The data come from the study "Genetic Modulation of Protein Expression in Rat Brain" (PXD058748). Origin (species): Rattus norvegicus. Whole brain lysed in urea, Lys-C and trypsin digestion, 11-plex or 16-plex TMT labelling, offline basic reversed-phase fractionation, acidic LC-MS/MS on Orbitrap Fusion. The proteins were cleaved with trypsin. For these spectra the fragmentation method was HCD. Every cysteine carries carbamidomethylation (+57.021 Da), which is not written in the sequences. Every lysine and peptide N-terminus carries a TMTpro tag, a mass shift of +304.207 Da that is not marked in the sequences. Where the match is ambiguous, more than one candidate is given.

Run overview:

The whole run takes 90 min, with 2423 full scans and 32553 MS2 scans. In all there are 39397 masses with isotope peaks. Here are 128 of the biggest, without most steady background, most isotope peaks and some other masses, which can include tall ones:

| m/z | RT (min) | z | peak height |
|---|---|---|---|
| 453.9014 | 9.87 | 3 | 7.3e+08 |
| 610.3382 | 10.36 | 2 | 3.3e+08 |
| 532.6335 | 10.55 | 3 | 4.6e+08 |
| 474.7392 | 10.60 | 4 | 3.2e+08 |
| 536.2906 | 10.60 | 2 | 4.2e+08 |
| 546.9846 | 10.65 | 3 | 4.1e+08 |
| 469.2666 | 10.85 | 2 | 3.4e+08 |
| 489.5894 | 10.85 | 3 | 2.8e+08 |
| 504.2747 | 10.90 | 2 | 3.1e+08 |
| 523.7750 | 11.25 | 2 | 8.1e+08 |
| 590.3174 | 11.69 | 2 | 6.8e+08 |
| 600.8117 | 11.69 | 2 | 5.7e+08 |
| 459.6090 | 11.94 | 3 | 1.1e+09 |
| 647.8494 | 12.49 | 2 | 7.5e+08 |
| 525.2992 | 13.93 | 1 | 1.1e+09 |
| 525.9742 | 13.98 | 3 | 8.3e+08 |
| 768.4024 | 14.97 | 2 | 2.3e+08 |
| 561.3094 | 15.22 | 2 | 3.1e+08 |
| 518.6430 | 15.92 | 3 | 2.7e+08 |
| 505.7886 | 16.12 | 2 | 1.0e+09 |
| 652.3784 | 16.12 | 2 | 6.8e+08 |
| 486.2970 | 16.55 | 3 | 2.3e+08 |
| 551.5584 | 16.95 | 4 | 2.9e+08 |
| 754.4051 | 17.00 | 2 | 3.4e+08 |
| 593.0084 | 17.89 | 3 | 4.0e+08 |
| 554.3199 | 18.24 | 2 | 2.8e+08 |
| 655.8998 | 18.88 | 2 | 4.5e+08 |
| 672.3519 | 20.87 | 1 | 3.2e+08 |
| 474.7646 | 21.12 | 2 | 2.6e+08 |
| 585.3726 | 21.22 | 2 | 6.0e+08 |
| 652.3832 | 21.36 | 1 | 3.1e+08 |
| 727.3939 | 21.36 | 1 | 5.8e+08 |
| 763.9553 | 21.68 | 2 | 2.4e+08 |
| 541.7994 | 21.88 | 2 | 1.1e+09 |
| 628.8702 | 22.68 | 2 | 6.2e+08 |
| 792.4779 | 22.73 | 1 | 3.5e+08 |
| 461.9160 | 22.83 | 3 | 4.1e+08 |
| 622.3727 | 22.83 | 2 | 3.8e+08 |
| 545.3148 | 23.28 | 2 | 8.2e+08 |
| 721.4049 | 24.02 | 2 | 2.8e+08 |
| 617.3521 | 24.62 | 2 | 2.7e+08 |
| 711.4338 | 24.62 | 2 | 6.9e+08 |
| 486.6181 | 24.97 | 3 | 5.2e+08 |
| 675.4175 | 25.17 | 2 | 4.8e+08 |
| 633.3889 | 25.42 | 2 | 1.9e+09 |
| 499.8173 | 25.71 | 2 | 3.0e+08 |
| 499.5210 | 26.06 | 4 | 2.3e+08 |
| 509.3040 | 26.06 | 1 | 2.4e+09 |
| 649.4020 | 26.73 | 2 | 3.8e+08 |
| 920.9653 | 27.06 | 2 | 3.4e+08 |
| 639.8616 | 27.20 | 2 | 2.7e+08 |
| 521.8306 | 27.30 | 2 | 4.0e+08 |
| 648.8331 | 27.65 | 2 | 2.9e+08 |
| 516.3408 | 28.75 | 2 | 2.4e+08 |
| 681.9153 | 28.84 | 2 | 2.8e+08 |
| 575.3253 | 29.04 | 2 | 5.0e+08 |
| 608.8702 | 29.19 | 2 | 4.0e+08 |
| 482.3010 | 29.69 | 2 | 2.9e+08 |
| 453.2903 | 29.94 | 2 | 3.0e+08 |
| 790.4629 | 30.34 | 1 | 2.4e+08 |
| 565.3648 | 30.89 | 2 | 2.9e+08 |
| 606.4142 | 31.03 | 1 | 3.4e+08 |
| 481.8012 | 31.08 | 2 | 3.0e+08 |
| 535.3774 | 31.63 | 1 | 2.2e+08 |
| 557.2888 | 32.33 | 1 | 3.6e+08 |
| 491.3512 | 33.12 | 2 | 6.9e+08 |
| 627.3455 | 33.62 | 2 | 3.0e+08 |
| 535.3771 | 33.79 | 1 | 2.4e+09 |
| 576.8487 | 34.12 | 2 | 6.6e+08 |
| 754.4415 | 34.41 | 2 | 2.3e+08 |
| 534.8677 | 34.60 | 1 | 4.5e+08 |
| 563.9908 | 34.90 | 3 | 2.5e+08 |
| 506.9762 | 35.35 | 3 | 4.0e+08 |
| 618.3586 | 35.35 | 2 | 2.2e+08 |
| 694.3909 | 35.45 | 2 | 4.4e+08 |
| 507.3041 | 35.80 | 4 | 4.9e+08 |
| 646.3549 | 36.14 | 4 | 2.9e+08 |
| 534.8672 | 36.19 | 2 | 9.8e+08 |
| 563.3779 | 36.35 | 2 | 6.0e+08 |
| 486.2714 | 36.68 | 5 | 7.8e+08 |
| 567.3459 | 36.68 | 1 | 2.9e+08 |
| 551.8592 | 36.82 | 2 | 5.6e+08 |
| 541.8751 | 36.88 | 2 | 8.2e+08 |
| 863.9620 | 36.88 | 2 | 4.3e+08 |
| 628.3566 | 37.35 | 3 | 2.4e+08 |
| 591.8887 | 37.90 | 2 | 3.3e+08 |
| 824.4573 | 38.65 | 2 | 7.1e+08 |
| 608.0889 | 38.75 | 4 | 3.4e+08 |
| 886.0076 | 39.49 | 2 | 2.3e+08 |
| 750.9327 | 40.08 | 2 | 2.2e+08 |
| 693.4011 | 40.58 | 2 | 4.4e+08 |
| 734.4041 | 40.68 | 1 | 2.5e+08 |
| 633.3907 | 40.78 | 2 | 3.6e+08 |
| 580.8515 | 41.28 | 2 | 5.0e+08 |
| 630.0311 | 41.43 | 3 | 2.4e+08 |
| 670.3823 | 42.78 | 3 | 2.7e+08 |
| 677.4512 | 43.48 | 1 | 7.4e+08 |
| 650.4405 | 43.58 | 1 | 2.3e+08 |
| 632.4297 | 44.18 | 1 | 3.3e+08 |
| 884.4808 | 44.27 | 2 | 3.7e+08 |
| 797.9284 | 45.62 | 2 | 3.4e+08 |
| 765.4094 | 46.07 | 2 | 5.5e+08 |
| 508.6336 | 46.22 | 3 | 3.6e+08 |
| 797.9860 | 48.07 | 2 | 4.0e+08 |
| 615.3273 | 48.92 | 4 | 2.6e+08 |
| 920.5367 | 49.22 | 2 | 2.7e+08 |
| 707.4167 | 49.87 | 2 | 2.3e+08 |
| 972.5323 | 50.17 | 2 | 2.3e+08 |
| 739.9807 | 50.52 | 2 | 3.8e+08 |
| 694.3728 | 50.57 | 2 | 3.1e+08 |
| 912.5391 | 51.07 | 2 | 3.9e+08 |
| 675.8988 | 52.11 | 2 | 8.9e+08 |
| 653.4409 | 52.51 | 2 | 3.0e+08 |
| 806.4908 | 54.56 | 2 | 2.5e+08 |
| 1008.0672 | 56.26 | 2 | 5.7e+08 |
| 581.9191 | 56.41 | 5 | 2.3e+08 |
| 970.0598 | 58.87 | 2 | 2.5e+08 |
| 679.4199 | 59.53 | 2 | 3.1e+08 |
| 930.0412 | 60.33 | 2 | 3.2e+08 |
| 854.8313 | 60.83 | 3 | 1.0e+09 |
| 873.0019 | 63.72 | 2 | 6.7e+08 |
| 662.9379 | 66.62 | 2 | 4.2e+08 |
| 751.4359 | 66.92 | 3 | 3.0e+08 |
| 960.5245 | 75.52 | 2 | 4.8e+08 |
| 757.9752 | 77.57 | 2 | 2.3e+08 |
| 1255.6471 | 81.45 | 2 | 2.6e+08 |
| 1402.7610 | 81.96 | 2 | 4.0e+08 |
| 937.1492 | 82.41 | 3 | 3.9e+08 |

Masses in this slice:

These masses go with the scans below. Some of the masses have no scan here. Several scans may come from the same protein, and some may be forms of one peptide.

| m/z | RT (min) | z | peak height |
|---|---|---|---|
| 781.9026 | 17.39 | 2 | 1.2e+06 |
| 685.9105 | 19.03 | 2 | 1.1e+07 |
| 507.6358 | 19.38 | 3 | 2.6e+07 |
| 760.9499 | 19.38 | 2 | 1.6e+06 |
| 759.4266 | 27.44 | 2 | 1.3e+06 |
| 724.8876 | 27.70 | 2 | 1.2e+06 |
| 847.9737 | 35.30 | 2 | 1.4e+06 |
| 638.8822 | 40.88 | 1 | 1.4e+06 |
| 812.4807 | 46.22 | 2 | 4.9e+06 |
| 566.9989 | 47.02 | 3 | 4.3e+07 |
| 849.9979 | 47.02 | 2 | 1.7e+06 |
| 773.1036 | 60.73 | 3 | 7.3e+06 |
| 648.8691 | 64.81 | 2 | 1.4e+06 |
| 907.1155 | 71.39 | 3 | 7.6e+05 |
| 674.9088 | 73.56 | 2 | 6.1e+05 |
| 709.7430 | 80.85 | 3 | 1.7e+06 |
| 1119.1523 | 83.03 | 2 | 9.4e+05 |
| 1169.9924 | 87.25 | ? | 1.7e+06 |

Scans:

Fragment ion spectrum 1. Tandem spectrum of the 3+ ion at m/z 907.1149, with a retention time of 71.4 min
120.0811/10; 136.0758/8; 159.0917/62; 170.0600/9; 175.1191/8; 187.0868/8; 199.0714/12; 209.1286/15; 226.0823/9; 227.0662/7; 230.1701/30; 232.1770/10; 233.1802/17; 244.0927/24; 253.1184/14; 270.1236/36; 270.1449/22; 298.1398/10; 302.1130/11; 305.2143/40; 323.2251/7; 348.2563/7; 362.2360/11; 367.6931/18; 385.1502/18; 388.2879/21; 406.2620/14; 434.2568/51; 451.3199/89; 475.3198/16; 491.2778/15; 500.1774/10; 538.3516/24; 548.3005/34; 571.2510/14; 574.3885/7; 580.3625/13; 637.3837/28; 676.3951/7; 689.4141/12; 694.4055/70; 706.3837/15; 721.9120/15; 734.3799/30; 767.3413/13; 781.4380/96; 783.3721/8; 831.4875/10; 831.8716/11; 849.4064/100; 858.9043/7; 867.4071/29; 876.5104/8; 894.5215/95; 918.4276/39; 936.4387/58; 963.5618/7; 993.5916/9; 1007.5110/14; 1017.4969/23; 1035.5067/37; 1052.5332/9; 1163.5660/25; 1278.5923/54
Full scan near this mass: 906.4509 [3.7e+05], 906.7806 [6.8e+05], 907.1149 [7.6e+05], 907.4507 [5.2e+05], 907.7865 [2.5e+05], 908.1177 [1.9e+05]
Annotation: 451.32 [y1+], 580.36 [y2+], 637.38 [y3+], 694.41 [y4+], 781.44 [y5+], 894.52 [y6+], 993.59 [y7+], 434.26 [b1+], 491.28 [b2+], 548.30 [b3+], 734.38 [b4+], 849.41 [b5+], 936.44 [b6+], 1035.51 [b7+], 1163.57 [b8+], 1278.59 [b9+], 676.40 [y4-H2O+], 876.51 [y6-H2O+], 918.43 [b6-H2O+], 1017.50 [b7-H2O+], 406.26 [a1+], 706.38 [a4+], 1007.51 [a7+], 244.09 [internal QD], 302.11 [internal WD], 159.09 [imm W], 305.21 [tag ion]
Rank 1: EGGWDSVQDWM[Oxidation]DVLSGGEK
Chance of being right: 0.90
Other contenders: none
Protein: ATP-binding cassette sub-family D member 3 (Abcd3, P16970)

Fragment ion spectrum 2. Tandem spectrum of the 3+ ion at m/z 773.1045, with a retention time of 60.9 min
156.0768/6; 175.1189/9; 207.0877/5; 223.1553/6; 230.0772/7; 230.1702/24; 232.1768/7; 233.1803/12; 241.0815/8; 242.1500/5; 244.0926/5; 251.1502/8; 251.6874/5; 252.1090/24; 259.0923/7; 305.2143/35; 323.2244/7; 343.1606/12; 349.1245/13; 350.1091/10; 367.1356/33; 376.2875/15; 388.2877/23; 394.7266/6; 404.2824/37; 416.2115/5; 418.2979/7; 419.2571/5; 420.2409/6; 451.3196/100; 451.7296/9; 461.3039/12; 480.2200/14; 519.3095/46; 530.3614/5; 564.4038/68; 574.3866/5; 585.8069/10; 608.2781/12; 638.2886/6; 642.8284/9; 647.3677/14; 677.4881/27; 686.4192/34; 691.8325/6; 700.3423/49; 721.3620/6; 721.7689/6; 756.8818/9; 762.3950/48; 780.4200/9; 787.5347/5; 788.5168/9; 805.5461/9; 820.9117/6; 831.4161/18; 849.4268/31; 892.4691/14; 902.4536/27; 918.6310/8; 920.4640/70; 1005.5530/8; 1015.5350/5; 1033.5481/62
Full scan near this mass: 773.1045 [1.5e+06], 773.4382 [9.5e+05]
Annotation: 451.32 [y1+], 564.40 [y2+], 677.49 [y3+], 805.55 [y4+], 918.63 [y5+], 404.28 [b1+], 519.31 [b2+], 647.37 [b3+], 762.40 [b4+], 849.43 [b5+], 920.46 [b6+], 1033.55 [b7+], 585.81 [b8++], 642.83 [b9++], 700.34 [b10++], 756.88 [b11++], 820.91 [b12++], 787.53 [y4-H2O+], 788.52 [y4-NH3+], 831.42 [b5-H2O+], 902.45 [b6-H2O+], 1015.54 [b7-H2O+], 691.83 [b10-NH3++], 376.29 [a1+], 892.47 [a6+], 1005.55 [a7+], 223.16 [internal LH-CO], 230.08 [internal ND], 242.15 [internal LQ], 244.09 [internal DQ], 251.15 [internal LH], 252.11 [internal HN], 343.16 [internal NDL], 367.14 [internal HND], 480.22 [internal LHND], 305.21 [tag ion]
Rank 1: VDQDSALHNDLQILK
Chance of being right: 0.99
Other contenders: none
Protein: E2 ubiquitin-conjugating enzyme (Ube2q1, F7FI50)

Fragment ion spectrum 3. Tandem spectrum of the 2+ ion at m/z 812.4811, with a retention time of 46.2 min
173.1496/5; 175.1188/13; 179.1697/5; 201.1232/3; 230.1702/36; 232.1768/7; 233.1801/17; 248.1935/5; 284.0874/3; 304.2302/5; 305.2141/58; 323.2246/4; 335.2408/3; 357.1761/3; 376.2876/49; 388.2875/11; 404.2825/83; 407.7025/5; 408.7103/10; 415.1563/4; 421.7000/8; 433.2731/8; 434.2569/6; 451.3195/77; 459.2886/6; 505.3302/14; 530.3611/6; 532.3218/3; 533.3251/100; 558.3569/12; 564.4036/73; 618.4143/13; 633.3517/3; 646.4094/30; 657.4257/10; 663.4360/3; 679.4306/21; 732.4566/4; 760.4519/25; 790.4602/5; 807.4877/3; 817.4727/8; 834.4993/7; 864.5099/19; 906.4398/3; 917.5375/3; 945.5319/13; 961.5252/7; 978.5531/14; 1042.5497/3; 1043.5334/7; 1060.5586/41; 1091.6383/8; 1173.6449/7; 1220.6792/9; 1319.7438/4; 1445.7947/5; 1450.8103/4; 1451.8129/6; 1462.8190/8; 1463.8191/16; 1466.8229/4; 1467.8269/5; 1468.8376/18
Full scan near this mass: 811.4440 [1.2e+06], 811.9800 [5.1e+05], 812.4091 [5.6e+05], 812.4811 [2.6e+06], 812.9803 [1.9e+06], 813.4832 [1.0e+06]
Annotation: 451.32 [y1+], 564.40 [y2+], 679.43 [y3+], 807.49 [y4+], 864.51 [y5+], 978.55 [y6+], 1091.64 [y7+], 1220.68 [y8+], 404.28 [b1+], 533.33 [b2+], 646.41 [b3+], 760.45 [b4+], 817.47 [b5+], 945.53 [b6+], 1060.56 [b7+], 1173.64 [b8+], 790.46 [y4-NH3+], 961.53 [y6-NH3+], 1042.55 [b7-H2O+], 1043.53 [b7-NH3+], 376.29 [a1+], 505.33 [a2+], 618.41 [a3+], 732.46 [a4+], 917.54 [a6+], 357.18 [internal EIN], 415.16 [internal NGQD], 305.21 [tag ion]
Rank 1: VEINGQDLK
Chance of being right: 0.99
Other contenders: none
Protein: Beta-secretase 1 (Bace1, P56819)

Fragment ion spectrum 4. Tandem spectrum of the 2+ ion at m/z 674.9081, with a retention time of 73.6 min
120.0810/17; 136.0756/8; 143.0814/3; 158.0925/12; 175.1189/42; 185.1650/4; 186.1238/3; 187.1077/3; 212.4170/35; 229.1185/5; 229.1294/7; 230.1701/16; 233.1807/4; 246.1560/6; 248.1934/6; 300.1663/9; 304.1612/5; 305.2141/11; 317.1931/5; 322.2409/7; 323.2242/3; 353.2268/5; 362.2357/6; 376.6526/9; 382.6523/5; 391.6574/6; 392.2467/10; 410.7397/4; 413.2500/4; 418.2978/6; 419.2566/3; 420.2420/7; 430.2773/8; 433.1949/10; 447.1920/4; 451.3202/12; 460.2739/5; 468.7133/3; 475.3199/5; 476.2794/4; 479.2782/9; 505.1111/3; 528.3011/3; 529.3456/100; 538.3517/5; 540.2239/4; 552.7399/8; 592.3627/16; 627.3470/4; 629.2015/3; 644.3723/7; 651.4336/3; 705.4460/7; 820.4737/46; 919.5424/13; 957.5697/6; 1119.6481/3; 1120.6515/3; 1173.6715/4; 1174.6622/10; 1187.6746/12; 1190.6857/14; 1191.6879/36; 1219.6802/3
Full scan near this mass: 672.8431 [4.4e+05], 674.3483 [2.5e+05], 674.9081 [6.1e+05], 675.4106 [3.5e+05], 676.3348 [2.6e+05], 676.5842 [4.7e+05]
Annotation: 175.12 [y1+], 246.16 [y2+], 317.19 [y3+], 430.28 [y4+], 529.35 [y5+], 644.37 [y6+], 957.57 [y9+], 392.25 [b1+], 479.28 [b2+], 592.36 [b3+], 705.45 [b4+], 820.47 [b5+], 919.54 [b6+], 158.09 [y1-NH3+], 229.13 [y2-NH3+], 300.17 [y3-NH3+], 413.25 [y4-NH3+], 627.35 [y6-NH3+], 143.08 [internal AA], 229.12 [internal LD], 305.21 [tag ion]
Rank 1: SSLLDVLAAR
Chance of being right: 0.99
Other contenders: none
Protein: Broad substrate specificity ATP-binding cassette transporter ABCG2 (Abcg2, Q80W57)

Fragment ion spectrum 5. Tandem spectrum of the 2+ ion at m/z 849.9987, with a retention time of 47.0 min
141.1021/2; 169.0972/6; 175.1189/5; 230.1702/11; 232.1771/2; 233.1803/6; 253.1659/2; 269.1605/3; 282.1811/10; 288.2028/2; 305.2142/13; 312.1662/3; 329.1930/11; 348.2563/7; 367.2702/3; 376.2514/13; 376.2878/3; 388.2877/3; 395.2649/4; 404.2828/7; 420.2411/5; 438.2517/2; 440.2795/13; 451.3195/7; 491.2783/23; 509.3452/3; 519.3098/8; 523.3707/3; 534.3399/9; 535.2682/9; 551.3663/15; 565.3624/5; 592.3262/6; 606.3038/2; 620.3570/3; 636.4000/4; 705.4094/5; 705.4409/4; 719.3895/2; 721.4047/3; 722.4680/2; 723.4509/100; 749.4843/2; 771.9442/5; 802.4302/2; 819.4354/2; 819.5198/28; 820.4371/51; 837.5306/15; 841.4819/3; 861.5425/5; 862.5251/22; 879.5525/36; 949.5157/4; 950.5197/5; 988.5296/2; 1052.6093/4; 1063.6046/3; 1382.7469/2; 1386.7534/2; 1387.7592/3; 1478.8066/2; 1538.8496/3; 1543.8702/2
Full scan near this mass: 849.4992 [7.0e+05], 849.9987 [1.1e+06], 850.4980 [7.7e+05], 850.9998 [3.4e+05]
Annotation: 175.12 [y1+], 329.19 [y3+], 879.55 [y8+], 440.28 [y8++], 376.25 [b1+], 491.28 [b2+], 592.33 [b3+], 705.41 [b4+], 820.44 [b5+], 988.53 [b7+], 312.17 [y3-NH3+], 862.53 [y8-NH3+], 802.43 [b5-H2O+], 348.26 [a1+], 841.48 [parent-NH3++], 282.18 [internal PAL], 395.26 [internal PALL], 551.37 [internal PALLR], 305.21 [tag ion]
Rank 1: ADTLDPALLRPGR
Chance of being right: 0.99
Other contenders: none
Protein: 26S proteasome regulatory subunit 6B (Psmc4, Q63570)

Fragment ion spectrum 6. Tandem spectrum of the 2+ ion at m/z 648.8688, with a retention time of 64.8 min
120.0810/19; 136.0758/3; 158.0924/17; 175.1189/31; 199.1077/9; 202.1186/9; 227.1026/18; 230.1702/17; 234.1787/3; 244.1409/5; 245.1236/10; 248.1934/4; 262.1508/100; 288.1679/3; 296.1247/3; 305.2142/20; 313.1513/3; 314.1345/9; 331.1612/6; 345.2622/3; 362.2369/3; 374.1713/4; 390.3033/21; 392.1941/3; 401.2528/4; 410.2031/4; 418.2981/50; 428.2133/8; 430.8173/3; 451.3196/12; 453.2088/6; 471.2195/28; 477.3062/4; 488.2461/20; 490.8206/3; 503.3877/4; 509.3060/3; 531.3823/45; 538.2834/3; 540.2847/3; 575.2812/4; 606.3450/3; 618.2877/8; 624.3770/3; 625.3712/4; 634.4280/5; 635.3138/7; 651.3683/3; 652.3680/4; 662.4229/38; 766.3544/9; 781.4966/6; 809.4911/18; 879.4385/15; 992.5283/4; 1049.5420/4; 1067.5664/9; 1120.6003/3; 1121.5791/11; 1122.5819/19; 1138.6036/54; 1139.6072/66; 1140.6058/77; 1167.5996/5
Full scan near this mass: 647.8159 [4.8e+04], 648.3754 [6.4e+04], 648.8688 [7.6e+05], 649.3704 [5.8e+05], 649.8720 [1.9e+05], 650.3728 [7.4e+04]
Annotation: 175.12 [y1+], 262.15 [y2+], 488.25 [y4+], 635.31 [y5+], 766.35 [y6+], 879.44 [y7+], 418.30 [b1+], 531.38 [b2+], 662.42 [b3+], 809.49 [b4+], 158.09 [y1-NH3+], 244.14 [y2-H2O+], 245.12 [y2-NH3+], 374.17 [y3-NH3+], 471.22 [y4-NH3+], 618.29 [y5-NH3+], 390.30 [a1+], 503.39 [a2+], 634.43 [a3+], 781.50 [a4+], 199.11 [internal PE-CO], 227.10 [internal PE], 296.12 [internal PES-H2O], 314.13 [internal PES], 120.08 [imm F], 305.21 [tag ion]
Rank 1: LLMFPESR
Chance of being right: 0.99
Other contenders: none
Protein: Exocyst complex component 8 (Exoc8, O54924)

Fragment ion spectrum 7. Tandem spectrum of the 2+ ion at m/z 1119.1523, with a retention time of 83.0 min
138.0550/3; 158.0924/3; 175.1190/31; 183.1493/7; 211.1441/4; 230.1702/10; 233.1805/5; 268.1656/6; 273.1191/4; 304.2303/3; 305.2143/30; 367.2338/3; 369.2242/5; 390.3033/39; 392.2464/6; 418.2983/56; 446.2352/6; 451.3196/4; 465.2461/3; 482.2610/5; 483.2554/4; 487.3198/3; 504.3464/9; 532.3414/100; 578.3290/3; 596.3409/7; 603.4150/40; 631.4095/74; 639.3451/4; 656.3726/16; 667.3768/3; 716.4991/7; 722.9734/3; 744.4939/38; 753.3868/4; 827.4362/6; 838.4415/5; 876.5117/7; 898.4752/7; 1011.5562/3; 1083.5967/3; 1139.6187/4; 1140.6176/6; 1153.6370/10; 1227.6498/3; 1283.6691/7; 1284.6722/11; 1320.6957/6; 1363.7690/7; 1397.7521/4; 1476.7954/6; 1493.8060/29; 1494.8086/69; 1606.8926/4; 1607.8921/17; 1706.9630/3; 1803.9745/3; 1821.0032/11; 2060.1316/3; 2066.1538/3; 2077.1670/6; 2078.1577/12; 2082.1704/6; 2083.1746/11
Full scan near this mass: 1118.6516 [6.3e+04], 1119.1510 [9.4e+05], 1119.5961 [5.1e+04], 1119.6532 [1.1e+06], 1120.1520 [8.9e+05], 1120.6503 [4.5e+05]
Annotation: 175.12 [y1+], 446.24 [y4+], 656.37 [y6+], 827.44 [y8+], 898.48 [y9+], 1011.56 [y10+], 1139.62 [y12+], 1283.67 [y14+], 1493.81 [y16+], 1606.89 [y17+], 418.30 [b1+], 532.34 [b2+], 631.41 [b3+], 744.49 [b4+], 158.09 [y1-NH3+], 273.12 [y2-NH3+], 639.35 [y6-NH3+], 753.39 [y7-NH3+], 390.30 [a1+], 504.35 [a2+], 603.42 [a3+], 716.50 [a4+], 183.15 [internal LP-CO], 211.14 [internal LP], 268.17 [internal PLG], 367.23 [internal PLGV], 482.26 [internal PLGVD], 483.26 [internal PLGSGA], 305.21 [tag ion], 1284.67 [y14+ 13C]
Rank 1: INVLPLGSGAIAGNPLGVDR
Chance of being right: 0.99
Other contenders: none
Protein: Argininosuccinate lyase (Asl, P20673)

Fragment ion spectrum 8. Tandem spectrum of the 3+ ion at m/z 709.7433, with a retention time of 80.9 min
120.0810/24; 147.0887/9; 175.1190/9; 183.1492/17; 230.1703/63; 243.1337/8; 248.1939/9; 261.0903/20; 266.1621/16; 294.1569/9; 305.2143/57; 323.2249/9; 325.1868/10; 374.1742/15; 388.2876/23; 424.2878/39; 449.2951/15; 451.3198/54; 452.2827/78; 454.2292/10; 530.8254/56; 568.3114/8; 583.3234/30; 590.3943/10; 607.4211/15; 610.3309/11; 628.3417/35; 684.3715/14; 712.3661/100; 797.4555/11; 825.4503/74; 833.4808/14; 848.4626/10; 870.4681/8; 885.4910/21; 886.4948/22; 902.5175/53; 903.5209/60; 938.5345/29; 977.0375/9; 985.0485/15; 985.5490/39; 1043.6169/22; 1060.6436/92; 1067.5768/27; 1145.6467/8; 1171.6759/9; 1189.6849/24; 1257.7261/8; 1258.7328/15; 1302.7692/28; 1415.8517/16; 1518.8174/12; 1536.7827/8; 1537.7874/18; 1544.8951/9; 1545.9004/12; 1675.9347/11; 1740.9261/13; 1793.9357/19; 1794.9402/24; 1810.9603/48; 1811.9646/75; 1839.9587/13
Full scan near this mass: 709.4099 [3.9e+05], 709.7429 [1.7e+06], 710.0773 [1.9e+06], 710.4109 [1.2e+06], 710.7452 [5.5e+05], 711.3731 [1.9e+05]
Annotation: 451.32 [y1+], 607.42 [y2+], 1060.64 [y6+], 530.83 [y6++], 1189.68 [y7+], 1302.77 [y8+], 1415.85 [y9+], 1544.90 [y10+], 1675.93 [y11+], 452.28 [b1+], 583.32 [b2+], 712.37 [b3+], 825.45 [b4+], 938.53 [b5+], 1067.58 [b6+], 590.39 [y2-NH3+], 833.48 [y4-NH3+], 1043.62 [y6-NH3+], 1171.68 [y7-H2O+], 424.29 [a1+], 684.37 [a3+], 797.46 [a4+], 243.13 [internal EL], 261.09 [internal ME], 325.19 [internal PLN], 374.17 [internal MEL], 454.23 [internal EPLN], 610.33 [internal PLNER], 120.08 [imm F], 305.21 [tag ion], 1545.90 [y10+ 13C]
Rank 1: FMELLEPLNERK
Chance of being right: 0.99
Other contenders: none
Protein: Spectrin beta chain (Sptbn1, A6JQC5)

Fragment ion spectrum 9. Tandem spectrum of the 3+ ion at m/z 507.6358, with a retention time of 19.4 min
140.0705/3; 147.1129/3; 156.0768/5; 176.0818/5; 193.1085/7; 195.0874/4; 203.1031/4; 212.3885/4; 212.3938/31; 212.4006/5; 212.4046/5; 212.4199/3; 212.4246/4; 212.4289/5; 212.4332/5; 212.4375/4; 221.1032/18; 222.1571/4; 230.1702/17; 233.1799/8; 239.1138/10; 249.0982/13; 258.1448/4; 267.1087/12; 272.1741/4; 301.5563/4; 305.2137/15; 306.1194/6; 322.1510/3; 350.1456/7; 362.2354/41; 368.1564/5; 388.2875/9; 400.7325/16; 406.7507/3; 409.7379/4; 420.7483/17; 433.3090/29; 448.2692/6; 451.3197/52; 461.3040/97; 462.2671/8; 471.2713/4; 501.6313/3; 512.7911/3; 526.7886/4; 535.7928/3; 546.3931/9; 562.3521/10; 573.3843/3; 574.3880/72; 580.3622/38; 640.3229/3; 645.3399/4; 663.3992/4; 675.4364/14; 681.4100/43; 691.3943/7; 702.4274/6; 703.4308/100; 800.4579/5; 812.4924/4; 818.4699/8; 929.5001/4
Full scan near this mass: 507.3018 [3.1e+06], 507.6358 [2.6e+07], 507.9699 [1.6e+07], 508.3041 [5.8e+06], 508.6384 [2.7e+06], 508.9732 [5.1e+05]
Annotation: 451.32 [y1+], 580.36 [y2+], 681.41 [y3+], 818.47 [y4+], 409.74 [y4++], 362.24 [b1+], 461.30 [b2+], 574.39 [b3+], 703.43 [b4+], 420.75 [b5++], 471.27 [b6++], 535.79 [b7++], 562.35 [y2-H2O+], 663.40 [y3-H2O+], 800.46 [y4-H2O+], 400.73 [y4-H2O++], 929.50 [y5-H2O+], 462.27 [b6-H2O++], 526.79 [b7-H2O++], 433.31 [a2+], 546.39 [a3+], 675.44 [a4+], 501.63 [parent-H2O+++], 221.10 [internal HT-H2O], 239.11 [internal HT], 249.10 [internal EH-H2O], 267.11 [internal EH], 350.15 [internal EHT-H2O], 368.16 [internal EHT], 305.21 [tag ion]
Rank 1: GVLEHTEK
Chance of being right: 0.99
Other contenders: none
Protein: Synaptosomal-associated protein 29 (Snap29, Q9Z2P6)

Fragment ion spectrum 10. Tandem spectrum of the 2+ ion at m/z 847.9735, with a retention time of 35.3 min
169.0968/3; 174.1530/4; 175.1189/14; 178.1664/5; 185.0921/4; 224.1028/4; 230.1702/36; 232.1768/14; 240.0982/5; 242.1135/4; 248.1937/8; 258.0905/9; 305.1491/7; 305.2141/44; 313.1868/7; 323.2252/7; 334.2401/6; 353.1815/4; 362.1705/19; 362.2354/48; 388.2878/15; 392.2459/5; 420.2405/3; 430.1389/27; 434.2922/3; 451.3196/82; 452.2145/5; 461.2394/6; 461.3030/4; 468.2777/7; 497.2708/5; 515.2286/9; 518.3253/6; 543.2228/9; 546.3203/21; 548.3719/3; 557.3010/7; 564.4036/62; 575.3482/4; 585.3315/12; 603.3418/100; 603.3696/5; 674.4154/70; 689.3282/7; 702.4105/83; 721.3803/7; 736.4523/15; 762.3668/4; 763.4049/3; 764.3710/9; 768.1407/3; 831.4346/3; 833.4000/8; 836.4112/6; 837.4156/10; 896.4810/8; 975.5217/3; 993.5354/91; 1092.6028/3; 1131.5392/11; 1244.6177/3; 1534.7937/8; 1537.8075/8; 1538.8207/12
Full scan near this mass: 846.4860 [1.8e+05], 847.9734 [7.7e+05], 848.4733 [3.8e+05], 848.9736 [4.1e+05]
Annotation: 451.32 [y1+], 564.40 [y2+], 736.45 [y4+], 896.48 [y5+], 993.54 [y6+], 497.27 [y6++], 1092.60 [y7+], 362.24 [b1+], 546.32 [b3+], 603.34 [b4+], 702.41 [b5+], 1131.54 [b9+], 1244.62 [b10+], 434.29 [y1-NH3+], 975.52 [y6-H2O+], 585.33 [b4-H2O+], 334.24 [a1+], 518.33 [a3+], 575.35 [a4+], 674.42 [a5+], 185.09 [internal PS], 224.10 [internal PSG-H2O], 242.11 [internal PSG], 258.09 [internal PC], 430.14 [internal PCGD], 543.22 [internal PCGDI], 305.21 [tag ion]
Rank 1: GPSGVPCGDIK
Chance of being right: 0.99
Other contenders: none
Protein: Metabotropic glutamate receptor 7 (Grm7, P35400)

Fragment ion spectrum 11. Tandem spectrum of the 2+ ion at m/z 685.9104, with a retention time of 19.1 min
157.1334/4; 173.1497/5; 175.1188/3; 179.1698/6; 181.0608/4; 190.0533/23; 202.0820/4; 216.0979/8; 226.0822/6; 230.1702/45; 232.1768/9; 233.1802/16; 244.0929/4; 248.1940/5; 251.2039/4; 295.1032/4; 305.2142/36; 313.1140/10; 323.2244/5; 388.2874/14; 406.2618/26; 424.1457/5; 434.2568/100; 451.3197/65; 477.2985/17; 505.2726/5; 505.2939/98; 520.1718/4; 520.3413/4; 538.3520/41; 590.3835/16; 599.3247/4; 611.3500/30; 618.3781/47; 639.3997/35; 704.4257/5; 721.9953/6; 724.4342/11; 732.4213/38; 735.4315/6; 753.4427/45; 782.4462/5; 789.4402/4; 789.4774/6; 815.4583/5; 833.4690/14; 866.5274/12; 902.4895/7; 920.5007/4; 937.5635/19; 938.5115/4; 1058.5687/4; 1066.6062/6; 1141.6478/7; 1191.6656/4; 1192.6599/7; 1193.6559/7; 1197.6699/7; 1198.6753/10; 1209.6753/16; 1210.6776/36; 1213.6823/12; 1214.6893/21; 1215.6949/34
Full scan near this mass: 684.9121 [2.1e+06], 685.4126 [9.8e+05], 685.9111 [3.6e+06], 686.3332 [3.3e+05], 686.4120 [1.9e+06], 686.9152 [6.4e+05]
Annotation: 451.32 [y1+], 538.35 [y2+], 639.40 [y3+], 753.44 [y4+], 866.53 [y5+], 937.56 [y6+], 434.26 [b1+], 505.29 [b2+], 618.38 [b3+], 732.42 [b4+], 833.47 [b5+], 920.50 [b6+], 520.34 [y2-H2O+], 735.43 [y4-H2O+], 815.46 [b5-H2O+], 902.49 [b6-H2O+], 406.26 [a1+], 477.30 [a2+], 590.38 [a3+], 704.43 [a4+], 216.10 [internal NT], 305.21 [tag ion]
Rank 1: EAINTSK
Chance of being right: 0.99
Other contenders: none
Protein: Synaptosomal-associated protein 29 (Snap29, Q9Z2P6)

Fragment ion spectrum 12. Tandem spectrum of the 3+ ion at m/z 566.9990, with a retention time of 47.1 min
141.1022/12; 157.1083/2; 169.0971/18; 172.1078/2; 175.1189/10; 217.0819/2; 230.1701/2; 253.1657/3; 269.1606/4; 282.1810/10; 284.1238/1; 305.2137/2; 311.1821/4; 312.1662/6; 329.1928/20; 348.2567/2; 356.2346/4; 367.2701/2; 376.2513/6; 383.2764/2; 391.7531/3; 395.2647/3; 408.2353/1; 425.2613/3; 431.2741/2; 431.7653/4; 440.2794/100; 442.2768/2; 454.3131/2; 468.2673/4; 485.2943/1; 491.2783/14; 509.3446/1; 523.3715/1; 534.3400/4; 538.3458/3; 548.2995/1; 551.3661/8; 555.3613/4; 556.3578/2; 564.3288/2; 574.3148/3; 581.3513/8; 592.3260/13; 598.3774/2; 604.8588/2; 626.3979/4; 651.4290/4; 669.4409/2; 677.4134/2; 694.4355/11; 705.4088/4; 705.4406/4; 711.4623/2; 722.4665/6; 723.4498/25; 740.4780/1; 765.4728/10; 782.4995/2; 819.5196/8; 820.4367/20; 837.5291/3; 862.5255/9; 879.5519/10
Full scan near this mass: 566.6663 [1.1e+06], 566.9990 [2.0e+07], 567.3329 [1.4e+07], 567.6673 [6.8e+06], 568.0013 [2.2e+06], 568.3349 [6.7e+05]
The same neutral mass as scan 5, at another charge and at about the same time. The peaks in common include scan 5's b2+, b3+, b4+, b5+, y1+, y3+, y8+ and y8++.
Annotation: 175.12 [y1+], 329.19 [y3+], 485.29 [y4+], 598.38 [y5+], 711.46 [y6+], 356.23 [y6++], 782.50 [y7+], 391.75 [y7++], 879.55 [y8+], 440.28 [y8++], 604.86 [y11++], 376.25 [b1+], 491.28 [b2+], 592.33 [b3+], 705.41 [b4+], 820.44 [b5+], 157.11 [y1-H2O+], 311.18 [y3-H2O+], 312.17 [y3-NH3+], 468.27 [y4-NH3+], 581.35 [y5-NH3+], 694.44 [y6-NH3+], 765.47 [y7-NH3+], 862.53 [y8-NH3+], 431.77 [y8-NH3++], 574.31 [b3-H2O+], 348.26 [a1+], 564.33 [a3+], 677.41 [a4+], 141.10 [internal PA-CO], 169.10 [internal PA], 217.08 [internal DT], 282.18 [internal PAL], 284.12 [internal DPA], 383.28 [internal LLR], 395.26 [internal PALL], 454.31 [internal ALLR], 551.37 [internal PALLR], 305.21 [tag ion]
Rank 1: ADTLDPALLRPGR
Chance of being right: 0.99
Other contenders: none
Protein: 26S proteasome regulatory subunit 6B (Psmc4, Q63570)

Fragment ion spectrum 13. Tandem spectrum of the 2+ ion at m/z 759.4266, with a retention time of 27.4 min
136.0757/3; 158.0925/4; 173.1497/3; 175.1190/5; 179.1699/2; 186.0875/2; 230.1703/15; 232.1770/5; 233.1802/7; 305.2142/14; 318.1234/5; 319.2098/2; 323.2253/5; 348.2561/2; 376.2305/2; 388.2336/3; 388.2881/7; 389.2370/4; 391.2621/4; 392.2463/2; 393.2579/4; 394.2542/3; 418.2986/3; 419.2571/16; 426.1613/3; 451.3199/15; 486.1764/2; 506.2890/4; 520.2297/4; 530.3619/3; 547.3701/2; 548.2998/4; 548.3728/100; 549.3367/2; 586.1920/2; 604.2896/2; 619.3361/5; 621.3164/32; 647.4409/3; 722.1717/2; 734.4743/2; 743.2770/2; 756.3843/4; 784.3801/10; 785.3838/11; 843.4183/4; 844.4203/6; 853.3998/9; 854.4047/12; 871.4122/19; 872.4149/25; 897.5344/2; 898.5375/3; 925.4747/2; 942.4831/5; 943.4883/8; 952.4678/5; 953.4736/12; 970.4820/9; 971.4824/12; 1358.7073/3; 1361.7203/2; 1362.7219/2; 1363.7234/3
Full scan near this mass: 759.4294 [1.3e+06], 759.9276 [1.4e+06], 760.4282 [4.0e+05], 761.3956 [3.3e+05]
Annotation: 451.32 [y1+], 548.37 [y2+], 647.44 [y3+], 734.47 [y4+], 897.53 [y5+], 419.26 [b1+], 506.29 [b2+], 621.32 [b3+], 784.38 [b4+], 871.41 [b5+], 970.48 [b6+], 530.36 [y2-H2O+], 604.29 [b3-NH3+], 853.40 [b5-H2O+], 952.47 [b6-H2O+], 391.26 [a1+], 756.38 [a4+], 843.42 [a5+], 942.48 [a6+], 136.08 [imm Y], 305.21 [tag ion]
Rank 1: NSDYSVPK
Chance of being right: 0.99
Other contenders: none
Protein: Phospholipid-transporting ATPase (Atp11c, D3ZFC5)

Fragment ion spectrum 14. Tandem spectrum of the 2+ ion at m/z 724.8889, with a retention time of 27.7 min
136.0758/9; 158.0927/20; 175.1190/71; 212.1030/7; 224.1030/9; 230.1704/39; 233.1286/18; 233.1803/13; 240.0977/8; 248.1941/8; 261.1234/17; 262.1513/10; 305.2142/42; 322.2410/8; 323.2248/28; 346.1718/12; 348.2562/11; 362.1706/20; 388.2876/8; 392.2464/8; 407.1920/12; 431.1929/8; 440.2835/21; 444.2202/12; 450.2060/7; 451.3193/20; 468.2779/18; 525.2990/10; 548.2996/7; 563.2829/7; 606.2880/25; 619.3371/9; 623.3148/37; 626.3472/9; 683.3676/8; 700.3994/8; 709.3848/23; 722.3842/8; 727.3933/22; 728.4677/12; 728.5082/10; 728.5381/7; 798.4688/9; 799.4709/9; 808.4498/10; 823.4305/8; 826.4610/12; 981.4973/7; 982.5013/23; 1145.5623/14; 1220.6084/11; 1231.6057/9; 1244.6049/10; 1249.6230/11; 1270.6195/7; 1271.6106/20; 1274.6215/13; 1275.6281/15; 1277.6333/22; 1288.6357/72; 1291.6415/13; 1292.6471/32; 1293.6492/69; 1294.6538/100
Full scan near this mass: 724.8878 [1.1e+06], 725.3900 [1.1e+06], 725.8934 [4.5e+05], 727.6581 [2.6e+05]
Annotation: 175.12 [y1+], 262.15 [y2+], 623.31 [y5+], 722.38 [y6+], 823.43 [y7+], 981.50 [y9+], 468.28 [b1+], 525.30 [b2+], 626.35 [b3+], 727.39 [b4+], 826.46 [b5+], 158.09 [y1-NH3+], 346.17 [y3-NH3+], 606.29 [y5-NH3+], 709.38 [b4-H2O+], 808.45 [b5-H2O+], 440.28 [a1+], 798.47 [a5+], 362.17 [internal PYT], 136.08 [imm Y], 305.21 [tag ion], 799.47 [a5+ 13C]
Rank 1: YGTTVPYTSR
Chance of being right: 0.99
Other contenders: none
Protein: MAGUK p55 subfamily member 2 (Mpp2, D3ZAA9)

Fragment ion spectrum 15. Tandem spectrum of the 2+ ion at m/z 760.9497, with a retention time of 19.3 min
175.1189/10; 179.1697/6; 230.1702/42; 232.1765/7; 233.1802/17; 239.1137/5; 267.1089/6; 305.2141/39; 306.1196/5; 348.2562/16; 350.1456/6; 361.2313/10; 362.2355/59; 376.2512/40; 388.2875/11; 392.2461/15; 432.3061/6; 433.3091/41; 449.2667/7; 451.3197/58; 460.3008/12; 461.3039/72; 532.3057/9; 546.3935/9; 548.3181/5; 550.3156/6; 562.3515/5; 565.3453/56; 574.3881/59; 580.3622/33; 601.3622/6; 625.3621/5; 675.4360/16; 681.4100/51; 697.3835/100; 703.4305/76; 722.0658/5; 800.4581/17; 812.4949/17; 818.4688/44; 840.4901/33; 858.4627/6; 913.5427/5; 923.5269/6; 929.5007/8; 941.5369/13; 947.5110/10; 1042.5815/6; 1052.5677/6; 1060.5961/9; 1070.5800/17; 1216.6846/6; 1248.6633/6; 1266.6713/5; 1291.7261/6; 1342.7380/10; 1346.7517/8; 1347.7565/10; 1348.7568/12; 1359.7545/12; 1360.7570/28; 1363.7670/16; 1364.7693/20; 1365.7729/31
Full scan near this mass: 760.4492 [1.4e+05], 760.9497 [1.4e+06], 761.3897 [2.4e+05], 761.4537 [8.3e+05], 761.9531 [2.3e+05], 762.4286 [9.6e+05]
Same neutral mass as scan 9, in a different charge state and at about the same time. Shared peaks include scan 9's b1+, b2+, b3+, b4+, y1+, y2+, y3+ and y4+.
Annotation: 451.32 [y1+], 580.36 [y2+], 681.41 [y3+], 818.47 [y4+], 947.51 [y5+], 1060.60 [y6+], 362.24 [b1+], 461.30 [b2+], 574.39 [b3+], 703.43 [b4+], 840.49 [b5+], 941.54 [b6+], 1070.58 [b7+], 562.35 [y2-H2O+], 800.46 [y4-H2O+], 929.50 [y5-H2O+], 1042.58 [y6-H2O+], 923.53 [b6-H2O+], 1052.57 [b7-H2O+], 433.31 [a2+], 546.39 [a3+], 675.44 [a4+], 812.49 [a5+], 913.54 [a6+], 239.11 [internal HT], 267.11 [internal EH], 305.21 [tag ion]
Rank 1: GVLEHTEK
Chance of being right: 0.99
Other contenders: none
Protein: Synaptosomal-associated protein 29 (Snap29, Q9Z2P6)

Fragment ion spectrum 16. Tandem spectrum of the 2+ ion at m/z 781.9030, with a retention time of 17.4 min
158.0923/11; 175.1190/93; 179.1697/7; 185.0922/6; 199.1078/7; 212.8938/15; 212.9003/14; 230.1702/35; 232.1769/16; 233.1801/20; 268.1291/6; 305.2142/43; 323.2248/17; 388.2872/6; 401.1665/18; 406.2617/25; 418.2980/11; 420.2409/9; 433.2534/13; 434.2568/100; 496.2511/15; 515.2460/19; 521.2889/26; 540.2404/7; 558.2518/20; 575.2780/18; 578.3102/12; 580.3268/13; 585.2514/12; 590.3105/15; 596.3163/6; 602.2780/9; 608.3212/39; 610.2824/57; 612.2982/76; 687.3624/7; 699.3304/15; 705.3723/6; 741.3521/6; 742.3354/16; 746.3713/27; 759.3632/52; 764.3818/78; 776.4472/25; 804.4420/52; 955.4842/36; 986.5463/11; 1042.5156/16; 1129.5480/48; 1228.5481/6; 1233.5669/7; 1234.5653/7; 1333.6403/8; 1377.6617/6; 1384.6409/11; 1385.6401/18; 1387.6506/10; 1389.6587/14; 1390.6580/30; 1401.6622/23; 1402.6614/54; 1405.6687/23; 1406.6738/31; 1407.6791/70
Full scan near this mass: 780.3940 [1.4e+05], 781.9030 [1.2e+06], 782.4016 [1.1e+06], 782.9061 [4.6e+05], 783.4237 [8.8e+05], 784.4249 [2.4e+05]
Annotation: 175.12 [y1+], 575.28 [y5+], 759.36 [y7+], 955.48 [y9+], 1042.52 [y10+], 1129.55 [y11+], 434.26 [b1+], 521.29 [b2+], 608.32 [b3+], 705.37 [b4+], 804.44 [b5+], 158.09 [y1-NH3+], 558.25 [y5-NH3+], 741.35 [y7-H2O+], 742.34 [y7-NH3+], 590.31 [b3-H2O+], 687.36 [b4-H2O+], 406.26 [a1+], 580.33 [a3+], 776.45 [a5+], 401.17 [internal PTSD], 585.25 [internal PSPTSD], 305.21 [tag ion]
Rank 1: ESSPVPSPTSDR
Chance of being right: 0.99
Other contenders: none
Protein: Spectrin beta chain (Sptbn1, A6JQC5)

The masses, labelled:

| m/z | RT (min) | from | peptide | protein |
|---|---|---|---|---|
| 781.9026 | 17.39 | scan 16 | ESSPVPSPTSDR | Sptbn1 |
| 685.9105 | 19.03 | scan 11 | EAINTSK | Snap29 |
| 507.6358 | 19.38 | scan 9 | GVLEHTEK | Snap29 |
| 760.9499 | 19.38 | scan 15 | GVLEHTEK | Snap29 |
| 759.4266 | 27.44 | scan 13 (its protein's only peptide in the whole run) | NSDYSVPK | Atp11c (rests on one peptide) |
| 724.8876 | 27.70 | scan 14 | YGTTVPYTSR | Mpp2 |
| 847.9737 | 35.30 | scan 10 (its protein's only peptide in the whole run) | GPSGVPCGDIK | Grm7 (rests on one peptide) |
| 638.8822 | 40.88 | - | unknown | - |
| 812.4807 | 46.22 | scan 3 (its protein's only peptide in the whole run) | VEINGQDLK | Bace1 (rests on one peptide) |
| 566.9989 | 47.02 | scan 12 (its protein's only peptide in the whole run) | ADTLDPALLRPGR | Psmc4 (rests on one peptide) |
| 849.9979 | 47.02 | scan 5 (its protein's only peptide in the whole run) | ADTLDPALLRPGR | Psmc4 (rests on one peptide) |
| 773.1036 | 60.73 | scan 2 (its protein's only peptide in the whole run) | VDQDSALHNDLQILK | Ube2q1 (rests on one peptide) |
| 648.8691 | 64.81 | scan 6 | LLMFPESR | Exoc8 |
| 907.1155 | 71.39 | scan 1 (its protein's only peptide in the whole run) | EGGWDSVQDWM[Oxidation]DVLSGGEK | Abcd3 (rests on one peptide) |
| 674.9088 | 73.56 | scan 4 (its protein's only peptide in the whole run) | SSLLDVLAAR | Abcg2 (rests on one peptide) |
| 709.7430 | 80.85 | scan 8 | FMELLEPLNERK | Sptbn1 |
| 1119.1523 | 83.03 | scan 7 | INVLPLGSGAIAGNPLGVDR | Asl |
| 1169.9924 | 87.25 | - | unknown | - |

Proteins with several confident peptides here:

- Scans 8 and 16: 2 peptides of Spectrin beta chain (Sptbn1, A6JQC5). These scans cover residues 1467-1478 and 2162-2173 of its 2363 residues.
- Scans 9, 11 and 15: 2 peptides of Synaptosomal-associated protein 29 (Snap29, Q9Z2P6). These scans cover residues 86-93 and 148-154 of its 257 residues.